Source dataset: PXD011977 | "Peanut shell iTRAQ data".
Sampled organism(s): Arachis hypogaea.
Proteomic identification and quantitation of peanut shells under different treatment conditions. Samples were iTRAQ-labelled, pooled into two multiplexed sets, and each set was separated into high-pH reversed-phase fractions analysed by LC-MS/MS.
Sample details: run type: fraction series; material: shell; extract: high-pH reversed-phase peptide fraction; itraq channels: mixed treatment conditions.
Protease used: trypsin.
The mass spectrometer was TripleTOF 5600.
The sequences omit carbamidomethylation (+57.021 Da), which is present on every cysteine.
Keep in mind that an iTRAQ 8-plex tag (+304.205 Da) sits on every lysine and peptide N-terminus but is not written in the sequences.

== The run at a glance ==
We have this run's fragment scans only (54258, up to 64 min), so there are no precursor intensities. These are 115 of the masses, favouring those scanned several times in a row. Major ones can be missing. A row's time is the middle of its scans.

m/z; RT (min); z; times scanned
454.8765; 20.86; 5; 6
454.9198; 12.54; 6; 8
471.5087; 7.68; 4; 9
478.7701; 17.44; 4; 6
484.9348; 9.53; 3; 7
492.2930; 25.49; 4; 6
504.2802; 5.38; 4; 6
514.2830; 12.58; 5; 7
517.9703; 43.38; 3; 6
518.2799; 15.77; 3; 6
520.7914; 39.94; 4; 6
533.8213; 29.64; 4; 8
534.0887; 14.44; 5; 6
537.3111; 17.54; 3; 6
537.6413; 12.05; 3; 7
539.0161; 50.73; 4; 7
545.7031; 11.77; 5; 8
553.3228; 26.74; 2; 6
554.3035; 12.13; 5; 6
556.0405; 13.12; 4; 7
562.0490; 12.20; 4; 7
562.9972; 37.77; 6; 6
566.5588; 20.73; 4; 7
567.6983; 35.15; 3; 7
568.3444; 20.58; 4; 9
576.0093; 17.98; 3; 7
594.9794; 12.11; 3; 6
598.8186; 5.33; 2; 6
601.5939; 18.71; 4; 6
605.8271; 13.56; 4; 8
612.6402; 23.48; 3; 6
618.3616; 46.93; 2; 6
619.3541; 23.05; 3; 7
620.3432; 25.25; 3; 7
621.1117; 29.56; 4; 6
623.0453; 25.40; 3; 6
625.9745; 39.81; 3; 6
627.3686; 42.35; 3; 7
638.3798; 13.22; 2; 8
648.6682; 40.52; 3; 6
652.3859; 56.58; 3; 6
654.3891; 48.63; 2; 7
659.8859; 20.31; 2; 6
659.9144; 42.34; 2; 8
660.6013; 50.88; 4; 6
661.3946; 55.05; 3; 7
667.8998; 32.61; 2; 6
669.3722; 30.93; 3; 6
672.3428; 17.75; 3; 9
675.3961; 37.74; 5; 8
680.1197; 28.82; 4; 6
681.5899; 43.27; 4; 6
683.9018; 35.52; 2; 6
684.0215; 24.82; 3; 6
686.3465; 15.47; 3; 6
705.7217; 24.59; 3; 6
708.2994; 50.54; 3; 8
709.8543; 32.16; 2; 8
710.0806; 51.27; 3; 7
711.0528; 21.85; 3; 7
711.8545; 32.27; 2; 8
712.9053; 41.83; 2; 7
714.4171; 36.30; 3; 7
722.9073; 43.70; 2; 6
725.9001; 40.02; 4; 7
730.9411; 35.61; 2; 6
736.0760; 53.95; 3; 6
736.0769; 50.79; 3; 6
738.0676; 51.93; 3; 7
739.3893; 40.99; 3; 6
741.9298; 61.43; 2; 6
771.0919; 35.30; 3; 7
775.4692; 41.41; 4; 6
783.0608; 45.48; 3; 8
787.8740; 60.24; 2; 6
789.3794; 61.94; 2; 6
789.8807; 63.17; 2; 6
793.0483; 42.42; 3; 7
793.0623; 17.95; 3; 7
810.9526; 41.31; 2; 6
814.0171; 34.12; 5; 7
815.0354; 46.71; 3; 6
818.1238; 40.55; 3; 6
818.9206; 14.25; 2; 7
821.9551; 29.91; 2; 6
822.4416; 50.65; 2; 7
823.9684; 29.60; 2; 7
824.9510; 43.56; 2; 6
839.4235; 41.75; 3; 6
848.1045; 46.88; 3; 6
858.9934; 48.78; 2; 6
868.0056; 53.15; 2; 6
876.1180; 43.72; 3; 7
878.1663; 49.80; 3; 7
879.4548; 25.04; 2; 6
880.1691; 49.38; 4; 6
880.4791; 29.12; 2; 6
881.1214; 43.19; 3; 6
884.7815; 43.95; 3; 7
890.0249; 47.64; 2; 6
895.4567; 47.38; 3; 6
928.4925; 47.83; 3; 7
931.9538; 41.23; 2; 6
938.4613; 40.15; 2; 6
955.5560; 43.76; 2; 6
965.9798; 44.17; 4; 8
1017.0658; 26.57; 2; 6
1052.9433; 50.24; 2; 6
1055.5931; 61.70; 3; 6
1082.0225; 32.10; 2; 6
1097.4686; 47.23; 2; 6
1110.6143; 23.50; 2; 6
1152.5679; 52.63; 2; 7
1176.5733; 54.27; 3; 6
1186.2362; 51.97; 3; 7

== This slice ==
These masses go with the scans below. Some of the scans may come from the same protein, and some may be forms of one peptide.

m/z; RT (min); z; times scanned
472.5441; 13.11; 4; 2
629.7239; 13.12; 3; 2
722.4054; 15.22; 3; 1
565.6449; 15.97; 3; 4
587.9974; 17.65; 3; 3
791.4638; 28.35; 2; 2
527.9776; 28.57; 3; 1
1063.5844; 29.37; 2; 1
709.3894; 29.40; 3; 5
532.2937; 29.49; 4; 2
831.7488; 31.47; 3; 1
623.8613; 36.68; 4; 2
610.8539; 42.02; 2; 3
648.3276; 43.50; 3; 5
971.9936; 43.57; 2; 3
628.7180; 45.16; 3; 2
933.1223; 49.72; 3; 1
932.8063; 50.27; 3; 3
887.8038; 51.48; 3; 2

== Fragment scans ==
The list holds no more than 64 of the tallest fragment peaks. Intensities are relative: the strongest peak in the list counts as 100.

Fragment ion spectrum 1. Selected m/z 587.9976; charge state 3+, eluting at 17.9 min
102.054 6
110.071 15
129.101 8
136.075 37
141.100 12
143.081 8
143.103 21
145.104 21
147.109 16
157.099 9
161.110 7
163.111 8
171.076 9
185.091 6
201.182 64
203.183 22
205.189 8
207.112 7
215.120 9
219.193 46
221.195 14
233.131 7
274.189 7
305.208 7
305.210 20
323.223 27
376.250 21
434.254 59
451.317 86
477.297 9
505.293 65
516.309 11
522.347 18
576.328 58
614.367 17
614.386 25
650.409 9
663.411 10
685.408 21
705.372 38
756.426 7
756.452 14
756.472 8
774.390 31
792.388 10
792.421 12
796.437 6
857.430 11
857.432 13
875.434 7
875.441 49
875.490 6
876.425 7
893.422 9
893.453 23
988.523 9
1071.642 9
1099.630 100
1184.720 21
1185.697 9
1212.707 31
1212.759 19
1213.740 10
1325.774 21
Labelled peaks: E immonium = 102.054; Y immonium = 136.075; internal AA = 143.081; whole tag = 305.210; b1 = 434.254; y1 = 451.317; a2 = 477.297; b2 = 505.293; b3 = 576.328; y2 = 614.386; y3 = 685.408; b4 = 705.372; y4 = 756.452; b5-H2O = 774.390; b5 = 792.388; b6-H2O = 875.441; b6 = 893.453; b7-H2O = 988.523
Hits:
- EAAESTLAAYK - 0.99
Protein: a variant or close relative of 14-3-3 domain-containing protein (Ahy_A04g017085, A0A445D9X7)

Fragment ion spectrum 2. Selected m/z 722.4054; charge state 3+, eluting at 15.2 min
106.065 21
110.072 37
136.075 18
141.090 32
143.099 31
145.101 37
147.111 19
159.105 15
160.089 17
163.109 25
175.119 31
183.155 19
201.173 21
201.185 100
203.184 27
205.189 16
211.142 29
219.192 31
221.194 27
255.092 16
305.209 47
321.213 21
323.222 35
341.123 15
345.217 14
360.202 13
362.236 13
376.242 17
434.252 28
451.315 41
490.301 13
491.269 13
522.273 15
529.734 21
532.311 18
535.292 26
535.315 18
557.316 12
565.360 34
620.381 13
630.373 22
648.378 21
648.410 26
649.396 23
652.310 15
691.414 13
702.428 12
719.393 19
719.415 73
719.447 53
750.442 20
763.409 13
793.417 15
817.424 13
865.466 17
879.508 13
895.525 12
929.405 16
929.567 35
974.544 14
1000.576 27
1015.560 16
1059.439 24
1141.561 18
Labelled peaks: whole tag = 305.209; b1 = 434.252; y1 = 451.315; b2 = 535.292; y2 = 565.360; a3 = 620.381; b3-H2O = 630.373; b3 = 648.378; b4 = 719.415; y4 = 750.442; y5 = 865.466; b6 = 929.567; b7 = 1000.576
Hits:
- ETLAPLAATQDNANK - 0.99
Protein: glucan endo-1,3-beta-D-glucosidase (Ahy_B06g080309, A0A444YHM1)

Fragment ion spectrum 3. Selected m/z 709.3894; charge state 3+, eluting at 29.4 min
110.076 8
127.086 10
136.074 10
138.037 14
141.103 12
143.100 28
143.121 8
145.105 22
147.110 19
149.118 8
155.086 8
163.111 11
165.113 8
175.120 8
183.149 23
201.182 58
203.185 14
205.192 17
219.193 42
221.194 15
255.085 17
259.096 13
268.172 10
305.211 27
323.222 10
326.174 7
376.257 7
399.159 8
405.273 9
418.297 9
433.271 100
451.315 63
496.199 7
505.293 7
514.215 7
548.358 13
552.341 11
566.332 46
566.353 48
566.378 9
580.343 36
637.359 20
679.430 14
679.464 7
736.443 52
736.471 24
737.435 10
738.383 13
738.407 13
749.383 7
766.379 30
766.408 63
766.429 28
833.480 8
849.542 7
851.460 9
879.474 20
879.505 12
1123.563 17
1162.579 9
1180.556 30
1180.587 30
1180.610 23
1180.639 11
Labelled peaks: whole tag = 305.211; a1 = 405.273; b1 = 433.271; y1 = 451.315; a2 = 552.341; y2 = 566.353; b2 = 580.343; b3 = 637.359; y3 = 679.430; y4 = 736.443; a4 = 738.407; b4-NH3 = 749.383; b4 = 766.408; y5 = 849.542; b5 = 879.474; b7 = 1123.563; b8-H2O = 1162.579; b8 = 1180.587
Hits:
- QFGEIEDGPLGIDK - 0.99
Protein: RRM domain-containing protein (Ahy_A07g031546, A0A445C4D6)

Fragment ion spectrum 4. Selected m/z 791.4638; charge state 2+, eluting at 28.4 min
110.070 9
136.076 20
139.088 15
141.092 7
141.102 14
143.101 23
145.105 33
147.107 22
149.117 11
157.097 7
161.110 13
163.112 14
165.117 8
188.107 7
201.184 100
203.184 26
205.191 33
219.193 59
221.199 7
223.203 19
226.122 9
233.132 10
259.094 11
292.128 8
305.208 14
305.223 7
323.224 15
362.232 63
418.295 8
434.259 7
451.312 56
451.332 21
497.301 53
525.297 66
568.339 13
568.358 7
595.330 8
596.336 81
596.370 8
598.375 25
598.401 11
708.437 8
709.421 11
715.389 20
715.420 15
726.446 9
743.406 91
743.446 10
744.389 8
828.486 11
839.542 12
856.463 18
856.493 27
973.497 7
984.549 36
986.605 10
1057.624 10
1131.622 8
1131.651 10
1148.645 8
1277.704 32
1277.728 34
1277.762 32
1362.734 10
Labelled peaks: Y immonium = 136.076; b1 = 362.232; y1 = 451.312; a2 = 497.301; b2 = 525.297; a3 = 568.339; b3 = 596.336; y2 = 598.375; y3-H2O = 708.437; y3-NH3 = 709.421; y3 = 726.446; b4 = 743.406; y4 = 839.542; b5 = 856.493; b6 = 984.549; y5 = 986.605; y6 = 1057.624; b7 = 1131.622
Hits:
- GYAFIQFK - 0.99
Protein: RRM domain-containing protein (Ahy_A07g031546, A0A445C4D6)

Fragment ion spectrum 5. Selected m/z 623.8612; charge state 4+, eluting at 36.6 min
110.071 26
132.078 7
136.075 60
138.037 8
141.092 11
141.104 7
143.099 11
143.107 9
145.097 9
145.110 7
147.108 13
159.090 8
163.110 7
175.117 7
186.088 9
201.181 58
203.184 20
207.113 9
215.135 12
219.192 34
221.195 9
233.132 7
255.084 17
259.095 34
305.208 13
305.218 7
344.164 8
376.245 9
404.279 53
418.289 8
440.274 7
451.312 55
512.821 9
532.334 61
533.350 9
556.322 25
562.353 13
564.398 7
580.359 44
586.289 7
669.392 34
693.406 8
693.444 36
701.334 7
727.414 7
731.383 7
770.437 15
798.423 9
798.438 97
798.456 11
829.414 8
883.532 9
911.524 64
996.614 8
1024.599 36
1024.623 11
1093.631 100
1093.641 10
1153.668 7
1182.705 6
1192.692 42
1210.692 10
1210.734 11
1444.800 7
Labelled peaks: H immonium = 110.071; Y immonium = 136.075; internal AN = 186.088; whole tag = 305.208; b1 = 404.279; y1 = 451.312; b2 = 532.334; b7 2+ = 556.322; y2-H2O = 562.353; y2 = 580.359; b3 = 669.392; y3 = 693.444; a4 = 770.437; b4 = 798.438; b5 = 911.524; a6 = 996.614; b6 = 1024.599; b7-H2O = 1093.631; a8 = 1182.705; b8-H2O = 1192.692; b8 = 1210.692; b10 = 1444.800
Hits:
- VQHELLSVYANQLLEK - 0.99
Protein: Cullin-1 (Ahy_A04g020744, A0A445DIE9)

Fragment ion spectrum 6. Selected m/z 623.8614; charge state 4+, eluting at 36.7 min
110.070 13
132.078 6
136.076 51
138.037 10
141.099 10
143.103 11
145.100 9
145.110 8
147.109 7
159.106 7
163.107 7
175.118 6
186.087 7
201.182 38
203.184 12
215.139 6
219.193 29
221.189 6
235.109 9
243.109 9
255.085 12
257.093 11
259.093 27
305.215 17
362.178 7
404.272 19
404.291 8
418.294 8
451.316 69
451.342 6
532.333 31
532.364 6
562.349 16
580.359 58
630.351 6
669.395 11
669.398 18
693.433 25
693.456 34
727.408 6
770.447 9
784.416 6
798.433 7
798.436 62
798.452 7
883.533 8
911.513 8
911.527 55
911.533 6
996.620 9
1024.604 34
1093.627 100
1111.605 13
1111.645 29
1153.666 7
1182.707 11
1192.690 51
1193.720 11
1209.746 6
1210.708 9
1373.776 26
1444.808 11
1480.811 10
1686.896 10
Same precursor as scan 5 and at about the same time. The peaks in common include scan 5's b4, b5, b6, b8, b10, y1, y2 and y3.
Labelled peaks: H immonium = 110.070; Y immonium = 136.076; internal AN = 186.087; internal YA = 235.109; internal NQ = 243.109; whole tag = 305.215; y1 = 451.316; b2 = 532.333; y2-H2O = 562.349; y2 = 580.359; b3 = 669.398; y3 = 693.456; a4 = 770.447; b4 = 798.436; a5 = 883.533; b5 = 911.527; b6 = 1024.604; b7-H2O = 1093.627; b7 = 1111.645; a8 = 1182.707; b8-H2O = 1192.690; b8 = 1210.708; b9 = 1373.776; b10 = 1444.808; b12 = 1686.896
Hits:
- VQHELLSVYANQLLEK - 0.99
Protein: Cullin-1 (Ahy_A04g020744, A0A445DIE9)

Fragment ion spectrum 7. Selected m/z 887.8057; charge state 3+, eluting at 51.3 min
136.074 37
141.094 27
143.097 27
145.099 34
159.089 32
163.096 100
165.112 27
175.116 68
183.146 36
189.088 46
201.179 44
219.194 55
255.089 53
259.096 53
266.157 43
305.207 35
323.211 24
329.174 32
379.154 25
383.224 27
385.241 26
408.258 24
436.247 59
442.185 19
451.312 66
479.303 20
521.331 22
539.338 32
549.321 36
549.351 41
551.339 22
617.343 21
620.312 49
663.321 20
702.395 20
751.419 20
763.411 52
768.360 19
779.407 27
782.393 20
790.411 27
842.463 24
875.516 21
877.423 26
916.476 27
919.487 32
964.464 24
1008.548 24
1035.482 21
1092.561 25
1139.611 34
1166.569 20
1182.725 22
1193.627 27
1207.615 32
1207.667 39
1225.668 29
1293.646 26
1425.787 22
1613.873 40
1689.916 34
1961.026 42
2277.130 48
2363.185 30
Labelled peaks: no ion series assigned
Hits: none found

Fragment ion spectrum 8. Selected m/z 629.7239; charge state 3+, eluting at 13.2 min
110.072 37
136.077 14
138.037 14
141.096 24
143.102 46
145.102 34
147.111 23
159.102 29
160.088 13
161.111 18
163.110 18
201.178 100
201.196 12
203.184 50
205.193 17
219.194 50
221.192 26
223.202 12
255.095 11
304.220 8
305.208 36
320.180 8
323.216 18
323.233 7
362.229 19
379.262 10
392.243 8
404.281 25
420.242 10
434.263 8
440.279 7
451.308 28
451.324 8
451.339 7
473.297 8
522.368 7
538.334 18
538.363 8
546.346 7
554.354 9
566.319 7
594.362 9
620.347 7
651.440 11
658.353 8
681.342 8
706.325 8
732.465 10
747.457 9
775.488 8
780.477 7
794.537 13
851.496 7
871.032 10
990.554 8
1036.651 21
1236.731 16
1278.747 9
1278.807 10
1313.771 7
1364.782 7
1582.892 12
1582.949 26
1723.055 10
Labelled peaks: b1 = 362.229; y1 = 451.324; b5 2+ = 554.354; y3 = 651.440; y4 = 780.477; b2 = 794.537; b4 = 1036.651; b6 = 1236.731
Hits:
- GKIEAELSK - 0.90
Protein: 14-3-3 domain-containing protein (Ahy_A04g017085, A0A445D9X7)

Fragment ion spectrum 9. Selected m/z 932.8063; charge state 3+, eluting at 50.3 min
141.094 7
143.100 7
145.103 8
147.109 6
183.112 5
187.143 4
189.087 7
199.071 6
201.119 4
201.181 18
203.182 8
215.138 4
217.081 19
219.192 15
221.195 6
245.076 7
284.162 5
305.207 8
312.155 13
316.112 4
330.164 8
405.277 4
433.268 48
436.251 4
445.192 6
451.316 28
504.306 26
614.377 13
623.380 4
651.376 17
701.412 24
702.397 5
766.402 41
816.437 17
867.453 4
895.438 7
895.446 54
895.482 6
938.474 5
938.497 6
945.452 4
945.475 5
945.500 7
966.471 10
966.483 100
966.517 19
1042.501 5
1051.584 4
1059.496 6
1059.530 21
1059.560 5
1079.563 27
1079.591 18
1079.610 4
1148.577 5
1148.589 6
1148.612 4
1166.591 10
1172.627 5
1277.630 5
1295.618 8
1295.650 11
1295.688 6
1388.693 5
Labelled peaks: internal TL-CO = 187.143; internal SE-CO = 189.087; internal SE-H2O = 199.071; internal TL = 215.138; internal SE = 217.081; internal DE = 245.076; internal ISE-H2O = 312.155; internal DEA = 316.112; internal ISE = 330.164; a1 = 405.277; b1 = 433.268; internal SELD = 445.192; y1 = 451.316; b2 = 504.306; y2 = 614.377; a3 = 623.380; b3 = 651.376; y3 = 701.412; b4 = 766.402; y4 = 816.437; a5 = 867.453; b5 = 895.446; y5 = 945.475; b6 = 966.483; y6-NH3 = 1042.501; y6 = 1059.530; b7 = 1079.563; b8-H2O = 1148.589; b8 = 1166.591; b9-H2O = 1277.630; b9 = 1295.650; y9 = 1388.693
Hits:
- QAFDEAISELDTLNEDSYK - 0.99
Protein: a variant or close relative of 14-3-3 domain-containing protein (Ahy_A04g017085, A0A445D9X7)

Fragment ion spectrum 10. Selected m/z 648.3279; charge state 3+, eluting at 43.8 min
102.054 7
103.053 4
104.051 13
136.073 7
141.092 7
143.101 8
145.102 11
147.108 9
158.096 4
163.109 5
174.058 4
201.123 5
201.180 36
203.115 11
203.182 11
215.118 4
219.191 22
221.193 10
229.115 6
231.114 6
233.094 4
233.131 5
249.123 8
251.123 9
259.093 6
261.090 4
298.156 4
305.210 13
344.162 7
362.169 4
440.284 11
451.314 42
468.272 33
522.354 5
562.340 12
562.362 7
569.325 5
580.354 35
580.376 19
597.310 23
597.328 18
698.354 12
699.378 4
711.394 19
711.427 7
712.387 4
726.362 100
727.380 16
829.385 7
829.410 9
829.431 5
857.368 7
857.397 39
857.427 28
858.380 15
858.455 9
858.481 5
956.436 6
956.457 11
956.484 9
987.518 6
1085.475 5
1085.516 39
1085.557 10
Labelled peaks: E immonium = 102.054; M immonium = 104.051; Y immonium = 136.073; internal VE-CO = 201.123; internal VE = 229.115; internal MV = 231.114; internal EM-CO = 233.094; internal EM = 261.090; whole tag = 305.210; a1 = 440.284; y1 = 451.314; b1 = 468.272; y2-H2O = 562.340; a2 = 569.325; y2 = 580.354; b2 = 597.310; a3 = 698.354; y3 = 711.394; b3 = 726.362; b4 = 857.397; y4 = 858.481; b5 = 956.457; y5 = 987.518; b6 = 1085.516
Hits:
- YEEMVEFMEK - 0.99
Protein: 14-3-3 domain-containing protein (Ahy_A04g017085, A0A445D9X7)

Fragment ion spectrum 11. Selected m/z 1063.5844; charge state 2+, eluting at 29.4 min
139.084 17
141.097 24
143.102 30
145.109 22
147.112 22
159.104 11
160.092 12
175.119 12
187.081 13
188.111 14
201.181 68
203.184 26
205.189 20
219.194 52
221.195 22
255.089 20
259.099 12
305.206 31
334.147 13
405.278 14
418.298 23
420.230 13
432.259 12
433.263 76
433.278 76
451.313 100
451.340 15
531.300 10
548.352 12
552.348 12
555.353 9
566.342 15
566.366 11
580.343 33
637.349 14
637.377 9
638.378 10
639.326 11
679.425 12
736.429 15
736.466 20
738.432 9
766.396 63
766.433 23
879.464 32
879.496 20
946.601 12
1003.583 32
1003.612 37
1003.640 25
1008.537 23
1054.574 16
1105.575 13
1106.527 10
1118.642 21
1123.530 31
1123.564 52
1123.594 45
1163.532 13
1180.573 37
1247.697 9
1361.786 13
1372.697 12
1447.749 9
Same neutral mass as scan 3, at another charge and at about the same time. Shared peaks include that scan's b2, b3, b4, b7, b8, y1, y2 and y3.
Labelled peaks: a1 = 405.278; b1 = 433.278; y1 = 451.313; a2 = 552.348; y2 = 566.342; b2 = 580.343; b3 = 637.349; y3 = 679.425; y4 = 736.466; b4 = 766.396; b5 = 879.496; y6 = 946.601; y7 = 1003.612; b6 = 1008.537; precursor-H2O 2+ = 1054.574; b7-NH3 = 1106.527; y8 = 1118.642; b7 = 1123.564; b8-NH3 = 1163.532; b8 = 1180.573; y9 = 1247.697; b10-H2O = 1372.697; b11 = 1447.749
Hits:
- QFGEIEDGPLGIDK - 0.99
Protein: RRM domain-containing protein (Ahy_A07g031546, A0A445C4D6)

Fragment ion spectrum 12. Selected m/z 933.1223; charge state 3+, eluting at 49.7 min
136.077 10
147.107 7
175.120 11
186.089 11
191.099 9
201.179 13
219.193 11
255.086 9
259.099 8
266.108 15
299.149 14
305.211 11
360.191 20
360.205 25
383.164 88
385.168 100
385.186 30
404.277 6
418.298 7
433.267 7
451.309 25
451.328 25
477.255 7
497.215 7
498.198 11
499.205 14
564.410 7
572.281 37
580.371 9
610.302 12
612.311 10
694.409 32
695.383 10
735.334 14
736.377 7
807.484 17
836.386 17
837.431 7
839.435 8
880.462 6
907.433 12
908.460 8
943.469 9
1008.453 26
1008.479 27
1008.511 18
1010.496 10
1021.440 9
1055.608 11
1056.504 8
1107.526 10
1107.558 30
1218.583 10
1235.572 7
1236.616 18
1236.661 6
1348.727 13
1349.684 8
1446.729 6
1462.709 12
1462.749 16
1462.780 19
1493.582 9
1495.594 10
Labelled peaks: no ion series assigned
Hits: no reliable match

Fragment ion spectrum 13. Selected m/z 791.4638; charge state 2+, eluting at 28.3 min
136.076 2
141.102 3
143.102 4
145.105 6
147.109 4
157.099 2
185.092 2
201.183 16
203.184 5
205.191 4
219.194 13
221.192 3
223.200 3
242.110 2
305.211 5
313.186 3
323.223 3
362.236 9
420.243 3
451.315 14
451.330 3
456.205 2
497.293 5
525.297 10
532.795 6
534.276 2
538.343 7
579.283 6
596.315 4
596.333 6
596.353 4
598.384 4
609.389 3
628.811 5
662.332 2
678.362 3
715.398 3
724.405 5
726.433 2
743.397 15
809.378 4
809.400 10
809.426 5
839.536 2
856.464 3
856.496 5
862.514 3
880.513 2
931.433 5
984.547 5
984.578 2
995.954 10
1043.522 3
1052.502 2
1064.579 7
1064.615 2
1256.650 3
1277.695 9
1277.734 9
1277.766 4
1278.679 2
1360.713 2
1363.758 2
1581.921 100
Same precursor as scan 4 and at about the same time. The peaks in common include that scan's b3, b4, b5, b6, y1, y2, y3 and y4.
Labelled peaks: Y immonium = 136.076; whole tag = 305.211; b1 = 362.236; y1 = 451.315; a2 = 497.293; b2 = 525.297; b3 = 596.333; y2 = 598.384; y3 = 726.433; b4 = 743.397; y4 = 839.536; b5 = 856.496; b6 = 984.547; precursor = 1581.921
Hits:
- GYAFIQFK - 0.99
Protein: RRM domain-containing protein (Ahy_A07g031546, A0A445C4D6)

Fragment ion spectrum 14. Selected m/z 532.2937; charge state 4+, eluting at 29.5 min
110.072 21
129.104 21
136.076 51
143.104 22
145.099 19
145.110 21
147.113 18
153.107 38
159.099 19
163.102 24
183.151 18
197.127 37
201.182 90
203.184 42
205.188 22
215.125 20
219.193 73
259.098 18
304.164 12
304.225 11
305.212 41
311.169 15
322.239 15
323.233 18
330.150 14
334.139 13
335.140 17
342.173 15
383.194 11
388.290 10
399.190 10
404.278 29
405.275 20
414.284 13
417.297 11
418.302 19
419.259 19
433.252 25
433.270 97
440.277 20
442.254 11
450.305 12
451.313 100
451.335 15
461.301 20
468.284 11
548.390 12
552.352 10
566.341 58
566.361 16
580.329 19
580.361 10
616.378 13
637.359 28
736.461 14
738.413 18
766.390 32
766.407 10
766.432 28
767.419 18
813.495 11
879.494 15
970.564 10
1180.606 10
Same neutral mass as scan 3, at another charge and at about the same time. Shared peaks include that scan's b1, b2, b3, b4, b5, y1 and y2.
Labelled peaks: whole tag = 305.212; internal FGE = 334.139; internal DGPL = 383.194; a1 = 405.275; b1 = 433.270; y1 = 451.313; a2 = 552.352; y2 = 566.341; b2 = 580.329; b3 = 637.359; y4 = 736.461; b4 = 766.407; b5 = 879.494
Hits:
- QFGEIEDGPLGIDK - 0.99
Protein: RRM domain-containing protein (Ahy_A07g031546, A0A445C4D6)

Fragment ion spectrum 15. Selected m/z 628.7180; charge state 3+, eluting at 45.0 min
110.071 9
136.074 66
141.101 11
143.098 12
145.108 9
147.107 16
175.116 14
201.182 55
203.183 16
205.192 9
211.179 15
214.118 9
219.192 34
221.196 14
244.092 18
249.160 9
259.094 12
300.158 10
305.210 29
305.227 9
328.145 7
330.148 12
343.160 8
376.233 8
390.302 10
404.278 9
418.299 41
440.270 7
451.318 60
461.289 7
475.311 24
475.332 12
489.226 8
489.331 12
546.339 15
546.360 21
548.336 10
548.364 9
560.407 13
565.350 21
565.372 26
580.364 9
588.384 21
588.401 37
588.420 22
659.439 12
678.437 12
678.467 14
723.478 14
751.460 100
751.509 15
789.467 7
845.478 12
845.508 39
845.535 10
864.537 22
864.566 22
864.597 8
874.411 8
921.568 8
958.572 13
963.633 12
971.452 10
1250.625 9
Labelled peaks: Y immonium = 136.074; whole tag = 305.210; internal VNE = 343.160; a1 = 390.302; b1 = 418.299; y1 = 451.318; b2 = 475.311; y2-NH3 = 548.336; a3 = 560.407; y2 = 565.372; b3 = 588.401; y3 = 678.437; b4 = 751.460; y4-H2O = 789.467; b5 = 864.537; b6 = 963.633
Hits:
- LGLYIVNELNK - 0.99
Protein: NADH:flavin oxidoreductase/NADH oxidase N-terminal domain-containing protein (Ahy_A06g030606, A0A445CWS4)

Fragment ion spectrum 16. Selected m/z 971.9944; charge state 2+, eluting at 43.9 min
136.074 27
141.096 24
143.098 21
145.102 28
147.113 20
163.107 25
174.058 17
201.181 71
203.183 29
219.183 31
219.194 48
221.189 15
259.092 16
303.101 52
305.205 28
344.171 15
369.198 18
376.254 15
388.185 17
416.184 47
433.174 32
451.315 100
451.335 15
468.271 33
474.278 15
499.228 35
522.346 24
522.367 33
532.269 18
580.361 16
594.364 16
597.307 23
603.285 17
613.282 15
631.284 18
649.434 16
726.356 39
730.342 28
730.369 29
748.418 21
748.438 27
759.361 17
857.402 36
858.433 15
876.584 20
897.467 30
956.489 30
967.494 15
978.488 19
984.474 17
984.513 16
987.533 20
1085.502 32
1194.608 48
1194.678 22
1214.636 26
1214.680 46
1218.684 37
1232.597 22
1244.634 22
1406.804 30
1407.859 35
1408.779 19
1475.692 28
Same neutral mass as scan 10, in a different charge state and at about the same time. Shared peaks include scan 10's b1, b2, b3, b4, b6, y1 and y2.
Labelled peaks: Y immonium = 136.074; y1 = 451.315; b1 = 468.271; y2 = 580.361; b2 = 597.307; b3 = 726.356; b4 = 857.402; b5 = 956.489; b6 = 1085.502; b7 = 1232.597; y9 = 1475.692
Hits:
- YEEMVEFMEK - 0.99
Protein: 14-3-3 domain-containing protein (Ahy_A04g017085, A0A445D9X7)

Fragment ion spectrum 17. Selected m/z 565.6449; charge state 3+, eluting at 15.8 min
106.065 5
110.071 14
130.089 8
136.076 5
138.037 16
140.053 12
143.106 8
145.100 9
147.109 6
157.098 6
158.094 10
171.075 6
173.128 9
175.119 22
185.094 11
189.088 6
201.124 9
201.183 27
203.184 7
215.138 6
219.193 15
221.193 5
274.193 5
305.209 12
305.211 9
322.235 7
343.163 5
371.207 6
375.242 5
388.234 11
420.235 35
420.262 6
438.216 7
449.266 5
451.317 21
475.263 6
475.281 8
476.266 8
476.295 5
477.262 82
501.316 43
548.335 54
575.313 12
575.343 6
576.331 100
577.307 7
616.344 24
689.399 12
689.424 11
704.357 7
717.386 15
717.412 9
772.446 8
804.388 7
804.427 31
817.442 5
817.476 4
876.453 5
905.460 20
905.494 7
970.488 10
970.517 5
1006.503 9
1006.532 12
Labelled peaks: y1-NH3 = 158.094; y1 = 175.119; whole tag = 305.211; y3 = 375.242; b1 = 420.235; y5 = 575.343; y7-H2O = 772.446; b6 = 905.494
Hits:
- DLSDGLQSSLSIR - 0.90
Protein: Probable magnesium transporter (Ahy_A04g021399, A0A444ZC18)

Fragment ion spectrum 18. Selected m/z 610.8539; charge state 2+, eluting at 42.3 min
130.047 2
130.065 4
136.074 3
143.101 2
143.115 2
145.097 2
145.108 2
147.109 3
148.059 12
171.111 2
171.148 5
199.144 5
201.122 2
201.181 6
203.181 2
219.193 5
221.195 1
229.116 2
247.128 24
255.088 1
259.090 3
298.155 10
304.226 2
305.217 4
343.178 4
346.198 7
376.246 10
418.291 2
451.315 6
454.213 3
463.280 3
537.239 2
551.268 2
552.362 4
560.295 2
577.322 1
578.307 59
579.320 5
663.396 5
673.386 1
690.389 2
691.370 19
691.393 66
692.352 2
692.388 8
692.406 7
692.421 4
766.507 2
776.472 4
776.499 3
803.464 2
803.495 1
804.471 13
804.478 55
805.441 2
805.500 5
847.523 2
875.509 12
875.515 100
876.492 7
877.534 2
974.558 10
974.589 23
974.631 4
Labelled peaks: y1-H2O = 130.047; y1 = 148.059; internal VV-CO = 171.148; internal VV = 199.144; y2-H2O = 229.116; y2 = 247.128; y3 = 346.198; b1 = 376.246; b2 = 463.280; b3-H2O = 560.295; b3 = 578.307; a4 = 663.396; b4-H2O = 673.386; b4 = 691.393; b5 = 804.478; a6 = 847.523; b6 = 875.515; b7 = 974.589
Hits:
- ASDLLAVVE - 0.99
Protein: 20 kDa chaperonin-like (DS421_19g648330, A0A6B9V6B8)

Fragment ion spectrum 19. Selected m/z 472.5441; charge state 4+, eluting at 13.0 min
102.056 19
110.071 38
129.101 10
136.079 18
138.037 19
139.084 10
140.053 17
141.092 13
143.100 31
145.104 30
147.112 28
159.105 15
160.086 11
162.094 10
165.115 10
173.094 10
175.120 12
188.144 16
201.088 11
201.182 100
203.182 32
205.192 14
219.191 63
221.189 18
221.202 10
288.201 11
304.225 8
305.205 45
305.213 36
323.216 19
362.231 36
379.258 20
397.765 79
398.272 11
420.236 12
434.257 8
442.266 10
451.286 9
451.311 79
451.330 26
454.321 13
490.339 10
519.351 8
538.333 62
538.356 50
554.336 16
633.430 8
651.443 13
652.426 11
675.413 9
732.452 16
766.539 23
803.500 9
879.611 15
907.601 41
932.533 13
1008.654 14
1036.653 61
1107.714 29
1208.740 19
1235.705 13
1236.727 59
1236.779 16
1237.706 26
The same neutral mass as scan 8, in a different charge state and at about the same time. Shared peaks include that scan's b1, b4, b6 and y3.
Labelled peaks: E immonium = 102.056; b1 = 362.231; b2 2+ = 397.765; y1 = 451.311; b3 2+ = 454.321; y2 = 538.356; y3-H2O = 633.430; y3 = 651.443; b7 2+ = 675.413; a2 = 766.539; a3 = 879.611; b3 = 907.601; a4 = 1008.654; b4 = 1036.653; b5 = 1107.714; a6 = 1208.740; b6 = 1236.727
Hits:
- GKIEAELSK - 0.99
Protein: 14-3-3 domain-containing protein (Ahy_A04g017085, A0A445D9X7)

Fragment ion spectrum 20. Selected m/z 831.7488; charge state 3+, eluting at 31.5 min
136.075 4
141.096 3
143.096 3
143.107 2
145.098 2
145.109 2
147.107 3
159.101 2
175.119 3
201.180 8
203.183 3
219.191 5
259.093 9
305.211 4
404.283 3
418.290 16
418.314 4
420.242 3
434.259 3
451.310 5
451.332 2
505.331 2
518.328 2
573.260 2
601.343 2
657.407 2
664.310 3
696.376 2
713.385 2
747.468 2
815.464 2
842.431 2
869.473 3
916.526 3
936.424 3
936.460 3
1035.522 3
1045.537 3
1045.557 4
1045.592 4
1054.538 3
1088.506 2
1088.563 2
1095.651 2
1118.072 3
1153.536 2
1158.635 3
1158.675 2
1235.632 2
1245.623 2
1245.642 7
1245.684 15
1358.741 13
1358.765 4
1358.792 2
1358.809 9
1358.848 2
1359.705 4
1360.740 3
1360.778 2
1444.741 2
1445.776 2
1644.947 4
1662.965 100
Labelled peaks: Y immonium = 136.075; y1 = 175.119; whole tag = 305.211; b1 = 420.242; b8 2+ = 573.260; b10-H2O 2+ = 664.310; b4 = 713.385; b5 = 842.431; y8 = 936.424; y9 = 1035.522; b7 = 1088.506; y11 = 1235.632
Hits:
- DVGHEMDGLSIVYGDESLPR - 0.90
Protein: Transcription elongation factor spt6 (Ahy_B06g083641, A0A444YQ51)

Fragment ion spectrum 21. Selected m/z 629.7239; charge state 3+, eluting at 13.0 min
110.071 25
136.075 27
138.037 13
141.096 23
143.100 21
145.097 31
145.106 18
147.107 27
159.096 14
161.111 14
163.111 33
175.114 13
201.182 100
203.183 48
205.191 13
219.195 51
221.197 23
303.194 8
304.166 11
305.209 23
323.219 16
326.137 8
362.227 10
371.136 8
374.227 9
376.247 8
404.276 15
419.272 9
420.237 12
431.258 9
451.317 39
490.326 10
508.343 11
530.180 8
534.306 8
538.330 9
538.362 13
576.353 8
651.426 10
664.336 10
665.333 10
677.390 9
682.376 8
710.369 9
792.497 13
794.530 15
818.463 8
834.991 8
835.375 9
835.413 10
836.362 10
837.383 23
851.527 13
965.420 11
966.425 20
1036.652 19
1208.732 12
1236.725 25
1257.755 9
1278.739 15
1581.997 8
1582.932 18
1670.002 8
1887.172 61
The same precursor as scan 8 and at about the same time. The peaks in common include scan 8's b1, b2, b4, b6, y1 and y3.
Labelled peaks: whole tag = 305.209; b1 = 362.227; y1 = 451.317; y3 = 651.426; b2 = 794.530; y5 = 851.527; b4 = 1036.652; a6 = 1208.732; b6 = 1236.725
Hits:
- GKIEAELSK - 0.90
Protein: 14-3-3 domain-containing protein (Ahy_A04g017085, A0A445D9X7)

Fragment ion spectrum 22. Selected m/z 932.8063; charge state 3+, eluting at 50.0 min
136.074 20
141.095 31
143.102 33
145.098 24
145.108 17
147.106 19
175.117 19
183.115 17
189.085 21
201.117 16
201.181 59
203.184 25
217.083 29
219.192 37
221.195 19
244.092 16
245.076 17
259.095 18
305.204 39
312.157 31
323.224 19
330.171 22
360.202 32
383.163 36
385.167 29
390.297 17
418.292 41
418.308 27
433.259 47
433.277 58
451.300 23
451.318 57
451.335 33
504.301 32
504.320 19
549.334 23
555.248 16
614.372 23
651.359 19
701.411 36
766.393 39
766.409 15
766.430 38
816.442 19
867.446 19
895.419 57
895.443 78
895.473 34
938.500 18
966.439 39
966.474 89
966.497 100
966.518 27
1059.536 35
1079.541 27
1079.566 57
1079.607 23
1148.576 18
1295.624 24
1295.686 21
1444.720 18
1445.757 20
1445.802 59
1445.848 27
Same precursor as scan 9 and at about the same time. Shared peaks include that scan's b6, b7, b9, y1, y2, y3, y4 and y6.
Labelled peaks: Y immonium = 136.074; b1 = 433.277; y1 = 451.318; b2 = 504.301; y2 = 614.372; y3 = 701.411; b4 = 766.409; y4 = 816.442; a5 = 867.446; b5 = 895.443; b6 = 966.474; y6 = 1059.536; b7 = 1079.566; b8-H2O = 1148.576; b9 = 1295.624
Hits:
- QAFDEAISELDTLNEDSYK - 0.99
Protein: a variant or close relative of 14-3-3 domain-containing protein (Ahy_A04g017085, A0A445D9X7)

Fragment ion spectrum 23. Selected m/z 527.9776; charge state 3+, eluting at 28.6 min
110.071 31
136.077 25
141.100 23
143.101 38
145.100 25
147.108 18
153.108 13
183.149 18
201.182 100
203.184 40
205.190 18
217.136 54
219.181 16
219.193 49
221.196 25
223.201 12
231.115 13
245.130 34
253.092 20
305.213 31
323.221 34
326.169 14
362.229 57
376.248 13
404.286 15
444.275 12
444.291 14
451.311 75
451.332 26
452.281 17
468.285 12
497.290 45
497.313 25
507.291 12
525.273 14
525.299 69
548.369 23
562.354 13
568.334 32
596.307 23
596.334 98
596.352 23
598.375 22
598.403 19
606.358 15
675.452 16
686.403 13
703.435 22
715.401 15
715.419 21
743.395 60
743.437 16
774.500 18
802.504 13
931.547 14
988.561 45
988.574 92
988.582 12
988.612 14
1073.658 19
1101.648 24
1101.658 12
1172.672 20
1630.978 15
The same neutral mass as scan 4, at another charge and at about the same time. Shared peaks include scan 4's b1, b2, b3, b4, y1 and y2.
Labelled peaks: Y immonium = 136.077; b1 = 362.229; y1 = 451.311; a2 = 497.290; b2-H2O = 507.291; b2 = 525.299; a3 = 568.334; b3 = 596.334; y2 = 598.375; a4 = 715.401; b4 = 743.395
Hits:
- GYAFIQFK - 0.99
Protein: RRM domain-containing protein (Ahy_A07g031546, A0A445C4D6)

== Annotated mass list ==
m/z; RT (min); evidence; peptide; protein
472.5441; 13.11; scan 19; GKIEAELSK; 14-3-3 domain-containing protein (A0A445D9X7)
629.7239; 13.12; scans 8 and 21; GKIEAELSK; 14-3-3 domain-containing protein (A0A445D9X7)
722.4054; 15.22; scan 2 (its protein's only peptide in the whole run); ETLAPLAATQDNANK; glucan endo-1,3-beta-D-glucosidase (A0A444YHM1) (rests on one peptide)
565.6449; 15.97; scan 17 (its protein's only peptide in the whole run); DLSDGLQSSLSIR; Probable magnesium transporter (A0A444ZC18) (rests on one peptide)
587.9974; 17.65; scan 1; EAAESTLAAYK; a variant or close relative of 14-3-3 domain-containing protein (A0A445D9X7)
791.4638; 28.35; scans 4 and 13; GYAFIQFK; RRM domain-containing protein (A0A445C4D6)
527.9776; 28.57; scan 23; GYAFIQFK; RRM domain-containing protein (A0A445C4D6)
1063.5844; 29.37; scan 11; QFGEIEDGPLGIDK; RRM domain-containing protein (A0A445C4D6)
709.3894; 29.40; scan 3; QFGEIEDGPLGIDK; RRM domain-containing protein (A0A445C4D6)
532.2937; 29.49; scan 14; QFGEIEDGPLGIDK; RRM domain-containing protein (A0A445C4D6)
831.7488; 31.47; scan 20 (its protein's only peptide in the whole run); DVGHEMDGLSIVYGDESLPR; Transcription elongation factor spt6 (A0A444YQ51) (rests on one peptide)
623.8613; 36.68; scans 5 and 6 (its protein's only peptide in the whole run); VQHELLSVYANQLLEK; Cullin-1 (A0A445DIE9) (rests on one peptide)
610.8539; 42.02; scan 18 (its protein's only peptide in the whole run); ASDLLAVVE; 20 kDa chaperonin-like (A0A6B9V6B8) (rests on one peptide)
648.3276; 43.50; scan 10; YEEMVEFMEK; 14-3-3 domain-containing protein (A0A445D9X7)
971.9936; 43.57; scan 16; YEEMVEFMEK; 14-3-3 domain-containing protein (A0A445D9X7)
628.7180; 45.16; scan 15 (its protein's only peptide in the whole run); LGLYIVNELNK; NADH:flavin oxidoreductase/NADH oxidase N-terminal domain-containing protein (A0A445CWS4) (rests on one peptide)
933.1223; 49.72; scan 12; no label; -
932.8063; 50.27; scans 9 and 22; QAFDEAISELDTLNEDSYK; a variant or close relative of 14-3-3 domain-containing protein (A0A445D9X7)
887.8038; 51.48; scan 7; no label; -

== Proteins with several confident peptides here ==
- Scans 1, 8, 9, 10, 16, 19, 21 and 22: 4 peptides of 14-3-3 domain-containing protein (Ahy_A04g017085, A0A445D9X7) or of its close relatives.
- Scans 3, 4, 11, 13, 14 and 23: 2 peptides of RRM domain-containing protein (Ahy_A07g031546, A0A445C4D6). These scans cover residues 218-225 and 297-310 of its 518 residues.